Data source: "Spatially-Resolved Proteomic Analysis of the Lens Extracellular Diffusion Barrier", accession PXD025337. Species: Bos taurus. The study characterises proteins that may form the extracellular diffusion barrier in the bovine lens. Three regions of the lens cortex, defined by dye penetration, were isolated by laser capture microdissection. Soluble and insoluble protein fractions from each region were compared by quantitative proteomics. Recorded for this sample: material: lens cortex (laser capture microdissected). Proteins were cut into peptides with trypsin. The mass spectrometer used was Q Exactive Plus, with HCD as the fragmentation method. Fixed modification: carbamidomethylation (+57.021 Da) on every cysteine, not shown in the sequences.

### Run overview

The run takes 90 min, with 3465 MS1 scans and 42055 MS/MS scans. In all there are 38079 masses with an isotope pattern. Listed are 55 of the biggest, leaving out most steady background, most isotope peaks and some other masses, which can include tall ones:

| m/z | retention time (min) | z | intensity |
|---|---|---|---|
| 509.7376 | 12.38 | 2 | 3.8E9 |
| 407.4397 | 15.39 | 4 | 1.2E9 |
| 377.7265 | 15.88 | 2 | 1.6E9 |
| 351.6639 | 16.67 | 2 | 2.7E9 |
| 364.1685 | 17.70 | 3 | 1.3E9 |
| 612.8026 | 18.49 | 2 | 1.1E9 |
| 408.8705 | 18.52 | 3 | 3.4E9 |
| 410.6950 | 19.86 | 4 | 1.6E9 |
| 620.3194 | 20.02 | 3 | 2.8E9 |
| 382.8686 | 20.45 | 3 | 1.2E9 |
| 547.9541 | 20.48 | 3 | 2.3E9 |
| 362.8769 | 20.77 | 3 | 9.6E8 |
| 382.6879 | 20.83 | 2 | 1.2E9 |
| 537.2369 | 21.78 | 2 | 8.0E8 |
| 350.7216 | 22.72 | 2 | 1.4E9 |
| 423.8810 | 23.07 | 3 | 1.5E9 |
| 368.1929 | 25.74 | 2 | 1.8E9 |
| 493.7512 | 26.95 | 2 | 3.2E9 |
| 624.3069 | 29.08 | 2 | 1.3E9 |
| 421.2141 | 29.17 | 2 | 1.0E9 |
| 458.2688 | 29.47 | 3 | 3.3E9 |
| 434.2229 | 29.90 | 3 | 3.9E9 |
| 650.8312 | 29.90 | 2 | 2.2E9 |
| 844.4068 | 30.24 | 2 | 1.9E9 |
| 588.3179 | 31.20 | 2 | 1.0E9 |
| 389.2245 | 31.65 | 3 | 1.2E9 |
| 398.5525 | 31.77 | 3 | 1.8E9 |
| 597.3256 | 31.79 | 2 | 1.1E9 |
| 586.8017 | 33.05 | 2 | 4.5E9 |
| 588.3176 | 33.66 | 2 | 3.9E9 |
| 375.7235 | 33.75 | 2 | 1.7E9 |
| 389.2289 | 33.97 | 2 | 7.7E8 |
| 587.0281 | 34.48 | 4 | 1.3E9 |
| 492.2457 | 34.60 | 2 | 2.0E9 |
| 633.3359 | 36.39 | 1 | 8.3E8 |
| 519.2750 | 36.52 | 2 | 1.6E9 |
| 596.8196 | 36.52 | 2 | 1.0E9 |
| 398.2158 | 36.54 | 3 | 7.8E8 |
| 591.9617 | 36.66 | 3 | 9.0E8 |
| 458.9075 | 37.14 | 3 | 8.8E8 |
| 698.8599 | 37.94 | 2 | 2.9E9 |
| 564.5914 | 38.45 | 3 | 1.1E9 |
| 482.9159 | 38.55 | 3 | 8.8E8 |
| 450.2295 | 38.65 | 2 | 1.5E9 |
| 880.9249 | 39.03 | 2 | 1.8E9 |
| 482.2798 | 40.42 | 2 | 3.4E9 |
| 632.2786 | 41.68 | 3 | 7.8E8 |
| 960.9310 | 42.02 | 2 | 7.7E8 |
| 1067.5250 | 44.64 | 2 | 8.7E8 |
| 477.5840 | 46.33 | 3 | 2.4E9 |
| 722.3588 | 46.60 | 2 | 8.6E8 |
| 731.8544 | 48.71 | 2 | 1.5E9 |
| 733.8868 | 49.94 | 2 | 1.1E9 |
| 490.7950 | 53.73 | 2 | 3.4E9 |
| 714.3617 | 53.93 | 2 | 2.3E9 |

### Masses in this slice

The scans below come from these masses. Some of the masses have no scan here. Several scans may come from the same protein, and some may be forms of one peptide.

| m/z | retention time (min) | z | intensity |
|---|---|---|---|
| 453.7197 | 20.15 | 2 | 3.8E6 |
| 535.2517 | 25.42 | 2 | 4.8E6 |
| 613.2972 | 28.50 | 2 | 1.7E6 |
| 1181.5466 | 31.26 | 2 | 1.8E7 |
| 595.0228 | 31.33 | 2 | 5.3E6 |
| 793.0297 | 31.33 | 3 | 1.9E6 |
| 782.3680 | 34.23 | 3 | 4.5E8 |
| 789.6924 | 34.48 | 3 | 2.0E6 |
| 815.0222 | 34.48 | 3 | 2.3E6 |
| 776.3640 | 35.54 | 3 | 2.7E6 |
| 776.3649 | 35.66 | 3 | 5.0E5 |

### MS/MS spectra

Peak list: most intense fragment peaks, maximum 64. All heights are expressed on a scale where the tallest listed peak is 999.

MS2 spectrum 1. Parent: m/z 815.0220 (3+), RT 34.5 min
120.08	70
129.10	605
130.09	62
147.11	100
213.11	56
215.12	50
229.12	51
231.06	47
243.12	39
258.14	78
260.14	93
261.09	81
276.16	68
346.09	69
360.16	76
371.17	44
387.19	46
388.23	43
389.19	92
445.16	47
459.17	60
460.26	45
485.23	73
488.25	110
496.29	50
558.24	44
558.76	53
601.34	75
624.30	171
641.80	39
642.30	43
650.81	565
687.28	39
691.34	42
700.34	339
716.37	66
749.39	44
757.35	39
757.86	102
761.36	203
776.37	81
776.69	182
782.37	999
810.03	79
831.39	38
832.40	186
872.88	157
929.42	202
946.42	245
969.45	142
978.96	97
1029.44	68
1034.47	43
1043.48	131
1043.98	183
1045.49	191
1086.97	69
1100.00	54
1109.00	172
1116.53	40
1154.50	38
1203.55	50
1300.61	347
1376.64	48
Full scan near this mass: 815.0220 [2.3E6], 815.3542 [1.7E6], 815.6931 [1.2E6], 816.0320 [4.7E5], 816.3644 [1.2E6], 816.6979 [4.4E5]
Labelled peaks:
129.10  y1-H2O
946.42  b8
761.36  y6
1045.49  b9
832.40  y7
624.30  y5
969.45  y8
488.25  b4
147.11  y1
260.14  b2
389.19  b3
258.14  y2-H2O
360.16  int(MEV)
601.34  b5
485.23  y8++
120.08  imm. F
346.09  int(DDD)
276.16  y2
716.37  b6
130.09  y1-NH3
459.17  int(IDDD)
558.76  y9++
445.16  int(DDDV)
387.19  y3-NH3
460.26  a4
371.17  b3-H2O
1034.47  b18-H3PO4++
1116.53  y9
243.12  b2-NH3
831.39  b7
Peptide matches:
  KMEVIDDDVP[Oxidation]S[Phospho]FHAHGYQEK at M+2 [0.99]
From: Beta-crystallin B2 (CRYBB2, P02522)

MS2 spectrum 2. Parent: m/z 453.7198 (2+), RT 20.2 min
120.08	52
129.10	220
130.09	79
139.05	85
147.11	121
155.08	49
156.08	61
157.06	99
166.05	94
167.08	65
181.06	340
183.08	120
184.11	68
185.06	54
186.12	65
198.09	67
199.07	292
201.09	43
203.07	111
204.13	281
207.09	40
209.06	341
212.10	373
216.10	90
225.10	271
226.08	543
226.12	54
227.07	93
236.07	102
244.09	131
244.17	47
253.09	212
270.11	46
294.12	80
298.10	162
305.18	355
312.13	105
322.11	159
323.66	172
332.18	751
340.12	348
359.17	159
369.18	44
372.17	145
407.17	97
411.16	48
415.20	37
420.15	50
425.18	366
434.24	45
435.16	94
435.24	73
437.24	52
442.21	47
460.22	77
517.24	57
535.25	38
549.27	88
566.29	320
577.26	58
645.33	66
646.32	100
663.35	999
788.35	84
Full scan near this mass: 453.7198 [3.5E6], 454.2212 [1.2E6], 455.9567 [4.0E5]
Labelled peaks:
663.35  y6
332.18  y6++
226.08  b2-H2O
212.10  int(NP)
305.18  y3
566.29  y5
204.13  y2
129.10  y1-H2O
323.66  y6-NH3++
359.17  int(PNF)
244.09  b2
147.11  y1
646.32  y6-NH3
227.07  b2-NH3
216.10  a2
549.27  y5-NH3
130.09  y1-NH3
460.22  int(PNFT)
184.11  int(NP-CO)
645.33  y6-H2O
186.12  y2-H2O
517.24  int(PNFTG)
120.08  imm. F
434.24  y4-H2O
Peptide matches:
  ENPNFTGK [0.99]
From: Beta-crystallin B2 (CRYBB2, P02522)

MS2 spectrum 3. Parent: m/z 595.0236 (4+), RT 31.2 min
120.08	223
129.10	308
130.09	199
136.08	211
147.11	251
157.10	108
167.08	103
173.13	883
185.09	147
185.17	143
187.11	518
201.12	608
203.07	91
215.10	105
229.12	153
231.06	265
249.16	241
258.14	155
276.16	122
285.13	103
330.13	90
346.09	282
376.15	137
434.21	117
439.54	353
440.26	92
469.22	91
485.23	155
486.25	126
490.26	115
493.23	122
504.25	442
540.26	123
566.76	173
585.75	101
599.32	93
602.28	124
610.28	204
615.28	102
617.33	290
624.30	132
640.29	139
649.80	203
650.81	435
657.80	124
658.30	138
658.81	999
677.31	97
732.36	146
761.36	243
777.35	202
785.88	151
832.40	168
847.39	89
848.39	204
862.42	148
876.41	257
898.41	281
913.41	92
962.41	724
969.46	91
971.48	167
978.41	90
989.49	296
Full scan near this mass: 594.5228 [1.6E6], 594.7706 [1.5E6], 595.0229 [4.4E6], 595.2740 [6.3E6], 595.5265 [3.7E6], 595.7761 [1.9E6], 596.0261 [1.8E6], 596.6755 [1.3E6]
Labelled peaks:
658.81  y11++
962.41  b8
201.12  int(EV-CO)
187.11  int(DV-CO)
504.25  b4
439.54  y11+++
129.10  y1-H2O
617.33  b5
346.09  int(DDD)
898.41  b8-CH4SO
231.06  int(DD)
147.11  y1
120.08  imm. F
136.08  imm. Y
610.28  y10++
848.39  y7
649.80  y11-H2O++
777.35  y6
130.09  y1-NH3
566.76  y9++
258.14  y2-H2O
229.12  int(EV)
185.09  int(PS)
732.36  b6
658.30  y17+++
376.15  int(M[Oxidation]EV)
624.30  y5
540.26  int(PSFHA)
493.23  y8++
276.16  y2
157.10  int(PS-CO)
215.10  int(DV)
167.08  int(PS-H2O)
285.13  int(FH)
599.32  b5-H2O
469.22  int(PSFH)
203.07  int(DD-CO)
330.13  int(DDV)
847.39  b7
Peptide matches:
  KM[Oxidation]EVIDDDVPSFHAH[Oxidation]GYQEK [0.45]
  KM[Oxidation]EVIDDDVPSFH[Oxidation]AHGYQEK [0.15]
  KM[Oxidation]EVIDDDVP[Oxidation]SFHAHGYQEK [0.10]
  something unlisted [0.30]
Positional isomers that this scan does not fully resolve.
From: Beta-crystallin B2 (CRYBB2, P02522), if the peptide is right

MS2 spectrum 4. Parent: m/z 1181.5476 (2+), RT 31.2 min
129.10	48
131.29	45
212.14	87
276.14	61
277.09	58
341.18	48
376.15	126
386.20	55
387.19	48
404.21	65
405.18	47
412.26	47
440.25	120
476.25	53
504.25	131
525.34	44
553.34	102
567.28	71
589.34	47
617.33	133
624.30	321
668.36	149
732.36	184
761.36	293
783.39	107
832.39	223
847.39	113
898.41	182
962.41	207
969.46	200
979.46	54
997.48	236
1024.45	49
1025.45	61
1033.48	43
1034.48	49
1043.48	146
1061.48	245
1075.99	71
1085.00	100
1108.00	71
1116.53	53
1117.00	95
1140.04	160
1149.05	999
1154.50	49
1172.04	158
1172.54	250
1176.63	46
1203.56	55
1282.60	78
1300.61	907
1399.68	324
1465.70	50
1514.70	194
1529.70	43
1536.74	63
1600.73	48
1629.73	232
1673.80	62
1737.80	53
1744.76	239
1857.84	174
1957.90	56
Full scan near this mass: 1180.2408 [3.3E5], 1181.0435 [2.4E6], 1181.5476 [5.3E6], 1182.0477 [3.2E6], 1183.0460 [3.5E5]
Labelled peaks:
1149.05  parent-CH4SO++
1300.61  y11
1399.68  y12
624.30  y5
761.36  y6
1172.54  parent-NH3++
1061.48  b9
1744.76  y15
997.48  b9-CH4SO
1629.73  y14
832.39  y7
962.41  b8
969.46  y8
1514.70  y13
732.36  b6
898.41  b8-CH4SO
1857.84  y16
1172.04  parent-H2O++
668.36  b6-CH4SO
1043.48  b18++
617.33  b5
504.25  b4
376.15  int(M[Oxidation]EV)
440.25  b4-CH4SO
847.39  b7
783.39  b7-CH4SO
553.34  b5-CH4SO
1085.00  y19-CH4SO++
1117.00  y19++
212.14  b2-CH4SO
1282.60  y11-H2O
567.28  y4
1108.00  b19++
404.21  y3
1536.74  b14-CH4SO
1673.80  b15-CH4SO
276.14  b2
277.09  int(M[Oxidation]E)
1203.56  y10
386.20  y3-H2O
1116.53  y9
1737.80  b15
476.25  a4
1465.70  b13-CH4SO
1034.48  a9 13C
387.19  y3-NH3
1600.73  b14
341.18  b3-CH4SO
589.34  a5
405.18  b3
1033.48  a9
1529.70  b13
Peptide matches:
  KM[Oxidation]EVIDDDVPSFHAHGYQEK at M+1 [0.99]
From: Beta-crystallin B2 (CRYBB2, P02522)

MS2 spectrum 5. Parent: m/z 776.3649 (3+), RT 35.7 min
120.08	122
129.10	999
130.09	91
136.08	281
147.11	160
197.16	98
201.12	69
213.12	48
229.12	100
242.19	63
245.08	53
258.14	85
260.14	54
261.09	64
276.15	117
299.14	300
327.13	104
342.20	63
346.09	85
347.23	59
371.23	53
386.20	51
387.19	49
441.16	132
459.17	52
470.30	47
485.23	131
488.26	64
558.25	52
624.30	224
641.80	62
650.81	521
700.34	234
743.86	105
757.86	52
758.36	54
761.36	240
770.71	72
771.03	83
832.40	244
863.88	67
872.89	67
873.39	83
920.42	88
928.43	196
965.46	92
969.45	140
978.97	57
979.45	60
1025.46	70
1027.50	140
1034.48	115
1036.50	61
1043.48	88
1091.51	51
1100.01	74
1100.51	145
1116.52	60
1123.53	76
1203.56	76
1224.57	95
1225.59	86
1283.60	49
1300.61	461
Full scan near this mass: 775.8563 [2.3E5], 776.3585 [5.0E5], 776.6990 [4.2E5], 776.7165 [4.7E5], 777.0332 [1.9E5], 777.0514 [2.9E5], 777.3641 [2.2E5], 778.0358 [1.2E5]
Labelled peaks:
129.10  y1-H2O
650.81  y11++
1300.61  y11
136.08  imm. Y
832.40  y7
761.36  y6
700.34  y12++
624.30  y5
147.11  y1
1100.51  y19++ 13C
969.45  y8
441.16  int(ID[Dehydrated]DD)
485.23  y8++
120.08  imm. F
276.15  y2
1034.48  y18++
229.12  int(EV)
130.09  y1-NH3
920.42  y16++
258.14  y2-H2O
1203.56  y10
1100.01  y19++
1025.46  y18-H2O++
201.12  int(EV-CO)
863.88  y15++
261.09  int(ME)
488.26  b4
342.20  int(EVI)
641.80  y11-H2O++
1116.52  y9
758.36  y13++ 13C
260.14  b2
757.86  y13++
386.20  y3-H2O
387.19  y3-NH3
Peptide matches:
  KMEVID[Dehydrated]DDVPSFHAHGYQEK [0.40]
  KMEVIDD[Dehydrated]DVPSFHAHGYQEK [0.40]
  KMEVIDDD[Dehydrated]VPSFHAHGYQEK [0.05]
Positional isomers that this scan does not fully resolve.
From: Beta-crystallin B2 (CRYBB2, P02522)

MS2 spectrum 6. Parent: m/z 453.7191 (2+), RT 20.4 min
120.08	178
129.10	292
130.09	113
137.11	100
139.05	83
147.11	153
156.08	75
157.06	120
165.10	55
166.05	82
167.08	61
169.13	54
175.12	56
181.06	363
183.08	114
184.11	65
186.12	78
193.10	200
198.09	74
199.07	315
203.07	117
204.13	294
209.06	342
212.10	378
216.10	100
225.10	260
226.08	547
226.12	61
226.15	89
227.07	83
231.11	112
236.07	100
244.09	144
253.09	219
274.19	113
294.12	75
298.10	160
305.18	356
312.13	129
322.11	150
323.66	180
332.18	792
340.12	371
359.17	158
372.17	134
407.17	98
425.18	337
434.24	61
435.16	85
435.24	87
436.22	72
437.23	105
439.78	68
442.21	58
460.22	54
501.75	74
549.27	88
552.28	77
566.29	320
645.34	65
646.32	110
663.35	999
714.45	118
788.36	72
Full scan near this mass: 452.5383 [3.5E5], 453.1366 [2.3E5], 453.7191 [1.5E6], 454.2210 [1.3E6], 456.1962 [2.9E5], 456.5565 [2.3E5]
Same precursor as scan 2 and at about the same time. Shared peaks include scan 2's b2, y1, y2, y3, y5, y6 and y6++.
Labelled peaks:
663.35  y6
332.18  y6++
226.08  b2-H2O
212.10  int(NP)
305.18  y3
566.29  y5
204.13  y2
129.10  y1-H2O
323.66  y6-NH3++
120.08  imm. F
359.17  int(PNF)
147.11  y1
244.09  b2
130.09  y1-NH3
646.32  y6-NH3
216.10  a2
549.27  y5-NH3
227.07  b2-NH3
186.12  y2-H2O
184.11  int(NP-CO)
645.34  y6-H2O
434.24  y4-H2O
460.22  int(PNFT)
Peptide matches:
  ENPNFTGK [0.99]
From: Beta-crystallin B2 (CRYBB2, P02522)

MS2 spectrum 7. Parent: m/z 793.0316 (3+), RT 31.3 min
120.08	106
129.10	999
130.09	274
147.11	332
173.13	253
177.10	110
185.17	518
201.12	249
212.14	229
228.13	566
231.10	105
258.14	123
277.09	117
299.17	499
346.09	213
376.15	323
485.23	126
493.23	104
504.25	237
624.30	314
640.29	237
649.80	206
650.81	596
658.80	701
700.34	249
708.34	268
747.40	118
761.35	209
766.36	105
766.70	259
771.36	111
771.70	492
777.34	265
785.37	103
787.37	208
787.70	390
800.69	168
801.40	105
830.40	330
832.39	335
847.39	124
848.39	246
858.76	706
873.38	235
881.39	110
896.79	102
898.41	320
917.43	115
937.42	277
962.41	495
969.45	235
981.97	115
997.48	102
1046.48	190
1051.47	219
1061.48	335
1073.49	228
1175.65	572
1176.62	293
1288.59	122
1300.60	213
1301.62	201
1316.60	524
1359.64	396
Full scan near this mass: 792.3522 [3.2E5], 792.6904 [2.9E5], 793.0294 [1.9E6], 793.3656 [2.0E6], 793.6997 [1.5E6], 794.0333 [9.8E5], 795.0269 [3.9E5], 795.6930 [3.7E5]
Labelled peaks:
129.10  y1-H2O
658.80  y11++
1316.60  y11
962.41  b8
771.70  parent-CH4SO+++
832.39  y7
1061.48  b9
147.11  y1
376.15  int(M[Oxidation]EV)
898.41  b8-CH4SO
624.30  y5
937.42  y16++
130.09  y1-NH3
708.34  y12++
504.25  b4
969.45  y8
212.14  b2-CH4SO
1051.47  b18++
346.09  int(DDD)
761.35  y6
649.80  y11-H2O++
485.23  y8++
847.39  b7
258.14  y2-H2O
120.08  imm. F
493.23  int(FHAH)
997.48  b9-CH4SO
Peptide matches:
  KM[Oxidation]EVIDDDVP[Oxidation]SFHAHGYQEK [0.65]
  something unlisted [0.35]
From: Beta-crystallin B2 (CRYBB2, P02522), if the peptide is right

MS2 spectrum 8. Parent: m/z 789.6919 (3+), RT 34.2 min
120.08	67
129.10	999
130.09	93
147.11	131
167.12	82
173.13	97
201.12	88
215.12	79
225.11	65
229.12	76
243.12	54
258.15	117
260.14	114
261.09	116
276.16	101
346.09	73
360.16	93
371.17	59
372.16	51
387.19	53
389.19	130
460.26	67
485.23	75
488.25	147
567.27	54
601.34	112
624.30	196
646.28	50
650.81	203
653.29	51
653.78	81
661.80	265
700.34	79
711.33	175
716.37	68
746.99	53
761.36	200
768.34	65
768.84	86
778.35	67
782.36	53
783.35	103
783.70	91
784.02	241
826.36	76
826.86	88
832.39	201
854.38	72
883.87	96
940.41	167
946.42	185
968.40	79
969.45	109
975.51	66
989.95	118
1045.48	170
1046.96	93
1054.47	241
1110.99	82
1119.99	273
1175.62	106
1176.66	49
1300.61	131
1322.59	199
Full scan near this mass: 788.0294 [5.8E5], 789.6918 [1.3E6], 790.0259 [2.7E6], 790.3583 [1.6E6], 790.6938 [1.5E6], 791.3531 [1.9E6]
Labelled peaks:
129.10  y1-H2O
1119.99  y19++
1054.47  y18++
784.02  parent-NH3+++
650.81  y11++
832.39  y7
761.36  y6
624.30  y5
940.41  y16++
488.25  b4
1300.61  y11
147.11  y1
389.19  b3
989.95  y17++
258.15  y2-H2O
261.09  int(ME)
260.14  b2
601.34  b5
969.45  y8
276.16  y2
883.87  y15++
130.09  y1-NH3
360.16  int(MEV)
783.70  parent-H2O+++
201.12  int(EV-CO)
826.86  y14++ 13C
768.84  y13++
1110.99  b19++
700.34  y12++
968.40  b8
826.36  y14++
229.12  int(EV)
485.23  y8++
716.37  b6
460.26  a4
120.08  imm. F
768.34  b13++
371.17  b3-H2O
567.27  y4
243.12  b2-NH3
387.19  y3-NH3
372.16  b3-NH3
Peptide matches:
  KMEVIDDDVPSFHAHGYQEK, carrying a sodium ion in place of a proton (+21.982 Da) at an undetermined site [0.90]
From: Beta-crystallin B2 (CRYBB2, P02522)

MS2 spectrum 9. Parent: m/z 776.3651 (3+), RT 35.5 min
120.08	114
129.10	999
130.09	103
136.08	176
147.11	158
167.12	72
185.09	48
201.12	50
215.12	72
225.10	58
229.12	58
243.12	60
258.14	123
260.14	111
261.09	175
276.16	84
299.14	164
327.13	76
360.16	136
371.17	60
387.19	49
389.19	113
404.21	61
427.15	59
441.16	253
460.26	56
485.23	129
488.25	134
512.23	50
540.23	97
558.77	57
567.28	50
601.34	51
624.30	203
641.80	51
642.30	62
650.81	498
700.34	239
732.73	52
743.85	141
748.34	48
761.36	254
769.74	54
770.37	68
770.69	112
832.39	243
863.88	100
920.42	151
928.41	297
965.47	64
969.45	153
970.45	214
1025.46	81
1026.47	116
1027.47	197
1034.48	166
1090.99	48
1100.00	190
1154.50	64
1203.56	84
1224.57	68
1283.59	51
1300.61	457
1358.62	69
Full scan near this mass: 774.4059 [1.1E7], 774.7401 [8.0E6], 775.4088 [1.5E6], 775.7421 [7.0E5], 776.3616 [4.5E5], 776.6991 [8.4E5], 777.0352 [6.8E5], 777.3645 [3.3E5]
Labelled peaks:
129.10  y1-H2O
650.81  y11++
1300.61  y11
928.41  b8
761.36  y6
441.16  int(ID[Dehydrated]DD)
832.39  y7
700.34  y12++
624.30  y5
1027.47  b9
1100.00  y19++
136.08  imm. Y
261.09  int(ME)
1034.48  y18++
147.11  y1
969.45  y8
920.42  y16++
360.16  int(MEV)
488.25  b4
485.23  y8++
258.14  y2-H2O
1026.47  b18++
120.08  imm. F
389.19  b3
770.69  parent-NH3+++
260.14  b2
130.09  y1-NH3
863.88  y15++
276.16  y2
1203.56  y10
1025.46  y18-H2O++
1358.62  b12
642.30  y11-H2O++ 13C
404.21  y3
371.17  b3-H2O
243.12  b2-NH3
427.15  int(D[Dehydrated]DDV)
229.12  int(EV)
558.77  y9++
460.26  a4
601.34  b5
641.80  y11-H2O++
1283.59  y11-NH3
201.12  int(EV-CO)
567.28  y4
387.19  y3-NH3
748.34  b13++
1090.99  b19++
185.09  int(PS)
Peptide matches:
  KMEVID[Dehydrated]DDVPSFHAHGYQEK [0.30]
  KMEVIDD[Dehydrated]DVPSFHAHGYQEK [0.30]
  KMEVIDDD[Dehydrated]VPSFHAHGYQEK [0.30]
Positional isomers that this scan does not fully resolve.
From: Beta-crystallin B2 (CRYBB2, P02522)

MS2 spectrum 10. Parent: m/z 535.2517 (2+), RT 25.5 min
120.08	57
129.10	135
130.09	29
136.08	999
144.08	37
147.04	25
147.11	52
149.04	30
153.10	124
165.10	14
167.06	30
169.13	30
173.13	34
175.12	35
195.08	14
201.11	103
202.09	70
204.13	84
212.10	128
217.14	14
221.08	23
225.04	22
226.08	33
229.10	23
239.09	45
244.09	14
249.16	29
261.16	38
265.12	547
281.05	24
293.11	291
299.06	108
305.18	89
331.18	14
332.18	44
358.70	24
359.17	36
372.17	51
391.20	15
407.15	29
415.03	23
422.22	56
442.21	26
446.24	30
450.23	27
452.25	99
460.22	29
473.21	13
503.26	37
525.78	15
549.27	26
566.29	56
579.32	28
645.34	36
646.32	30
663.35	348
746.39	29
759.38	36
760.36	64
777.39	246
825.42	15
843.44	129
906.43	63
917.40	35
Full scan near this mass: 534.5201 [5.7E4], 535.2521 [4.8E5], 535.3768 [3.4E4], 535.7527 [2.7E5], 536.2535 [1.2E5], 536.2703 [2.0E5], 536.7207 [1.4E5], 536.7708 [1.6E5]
Against scan 2, this peptide measures about 163.06 Da heavier. Recurring here: scan 2's y1, y2, y3, y5, y6 and y6++. Shifted by that mass: that scan's b2 to 407.15 (b3 here).
Labelled peaks:
136.08  imm. Y
265.12  a2
663.35  y6
293.11  b2
777.39  y7
129.10  y1-H2O
212.10  int(NP)
452.25  y4
305.18  y3
204.13  y2
760.36  y7-NH3
906.43  y8
120.08  imm. F
566.29  y5
147.11  y1
332.18  y6++
645.34  y6-H2O
759.38  y7-H2O
359.17  int(PNF)
226.08  int(EN-H2O)
646.32  y6-NH3
130.09  y1-NH3
460.22  int(PNFT)
407.15  b3
549.27  y5-NH3
244.09  int(EN)
473.21  int(NPNF)
Peptide matches:
  YENPNFTGK [0.99]
From: Beta-crystallin B2 (CRYBB2, P02522)

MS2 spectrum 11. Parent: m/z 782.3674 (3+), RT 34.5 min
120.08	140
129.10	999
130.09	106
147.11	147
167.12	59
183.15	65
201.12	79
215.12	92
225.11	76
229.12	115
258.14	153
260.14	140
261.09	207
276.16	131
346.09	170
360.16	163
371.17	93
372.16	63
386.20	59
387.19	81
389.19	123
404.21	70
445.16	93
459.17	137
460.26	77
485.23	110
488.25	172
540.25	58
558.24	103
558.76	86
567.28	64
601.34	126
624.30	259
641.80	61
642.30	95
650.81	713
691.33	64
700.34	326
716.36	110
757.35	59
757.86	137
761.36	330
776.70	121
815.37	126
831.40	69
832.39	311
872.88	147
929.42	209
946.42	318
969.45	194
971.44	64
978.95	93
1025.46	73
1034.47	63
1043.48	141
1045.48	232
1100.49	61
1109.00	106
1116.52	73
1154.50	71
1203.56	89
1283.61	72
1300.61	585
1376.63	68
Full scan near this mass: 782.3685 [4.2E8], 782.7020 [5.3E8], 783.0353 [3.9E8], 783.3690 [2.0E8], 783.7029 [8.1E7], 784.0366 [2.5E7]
Compared with scan 8, this peptide measures about 21.97 Da lighter. Recurring here: that scan's y5, y6, y7, y8, y8++, y11, y11++ and y12++. Shifted by that mass, divided by the ion's charge: that scan's b8 to 946.42, b13++ to 757.35, y13++ to 757.86, y14++ to 815.37, y15++ to 872.88.
Labelled peaks:
129.10  y1-H2O
650.81  y11++
1300.61  y11
761.36  y6
700.34  y12++
946.42  b8
832.39  y7
624.30  y5
1045.48  b9
929.42  y16++
261.09  int(ME)
969.45  y8
488.25  b4
346.09  int(DDD)
360.16  int(MEV)
258.14  y2-H2O
147.11  y1
872.88  y15++
1043.48  y18++
120.08  imm. F
260.14  b2
459.17  int(IDDD)
757.86  y13++
276.16  y2
815.37  y14++
601.34  b5
389.19  b3
776.70  parent-NH3+++
229.12  int(EV)
485.23  y8++
716.36  b6
1109.00  y19++
130.09  y1-NH3
642.30  y11-H2O++ 13C
445.16  int(DDDV)
371.17  b3-H2O
978.95  y17++
1203.56  y10
558.76  y9++
387.19  y3-NH3
201.12  int(EV-CO)
460.26  a4
1116.52  y9
404.21  y3
971.44  b17++
567.28  y4
691.33  y12-H2O++
1034.47  y18-H2O++
372.16  b3-NH3
1100.49  y19-NH3++
641.80  y11-H2O++
757.35  b13++
386.20  y3-H2O
540.25  int(PSFHA)
Peptide matches:
  KMEVIDDDVPSFHAHGYQEK [0.99]
From: Beta-crystallin B2 (CRYBB2, P02522)

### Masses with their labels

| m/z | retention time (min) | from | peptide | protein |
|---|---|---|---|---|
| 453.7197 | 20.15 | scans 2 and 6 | ENPNFTGK | CRYBB2 |
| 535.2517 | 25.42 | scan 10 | YENPNFTGK | CRYBB2 |
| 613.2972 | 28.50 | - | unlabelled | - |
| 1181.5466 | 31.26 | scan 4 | KM[Oxidation]EVIDDDVPSFHAHGYQEK at M+1 | CRYBB2 |
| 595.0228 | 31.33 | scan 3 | KM[Oxidation]EVIDDDVPSFHAH[Oxidation]GYQEK (only a guess) | CRYBB2, if the peptide is right |
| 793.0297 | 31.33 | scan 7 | KM[Oxidation]EVIDDDVP[Oxidation]SFHAHGYQEK (uncertain) | CRYBB2, if the peptide is right |
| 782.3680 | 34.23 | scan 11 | KMEVIDDDVPSFHAHGYQEK | CRYBB2 |
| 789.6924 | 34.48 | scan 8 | KMEVIDDDVPSFHAHGYQEK + a sodium ion in place of a proton (+21.982 Da) (site open) | CRYBB2 |
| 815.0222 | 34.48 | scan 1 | KMEVIDDDVP[Oxidation]S[Phospho]FHAHGYQEK at M+2 | CRYBB2 |
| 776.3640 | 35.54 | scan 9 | KMEVID[Dehydrated]DDVPSFHAHGYQEK (site uncertain) | CRYBB2 |
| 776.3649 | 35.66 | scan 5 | KMEVID[Dehydrated]DDVPSFHAHGYQEK (site uncertain) | CRYBB2 |

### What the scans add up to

- Scans 1, 2, 4, 5, 6, 8, 9, 10 and 11: 3 peptides of Beta-crystallin B2 (CRYBB2, P02522). These scans cover residues 112-140 of its 205 residues. Scans 3 and 7 may belong here too.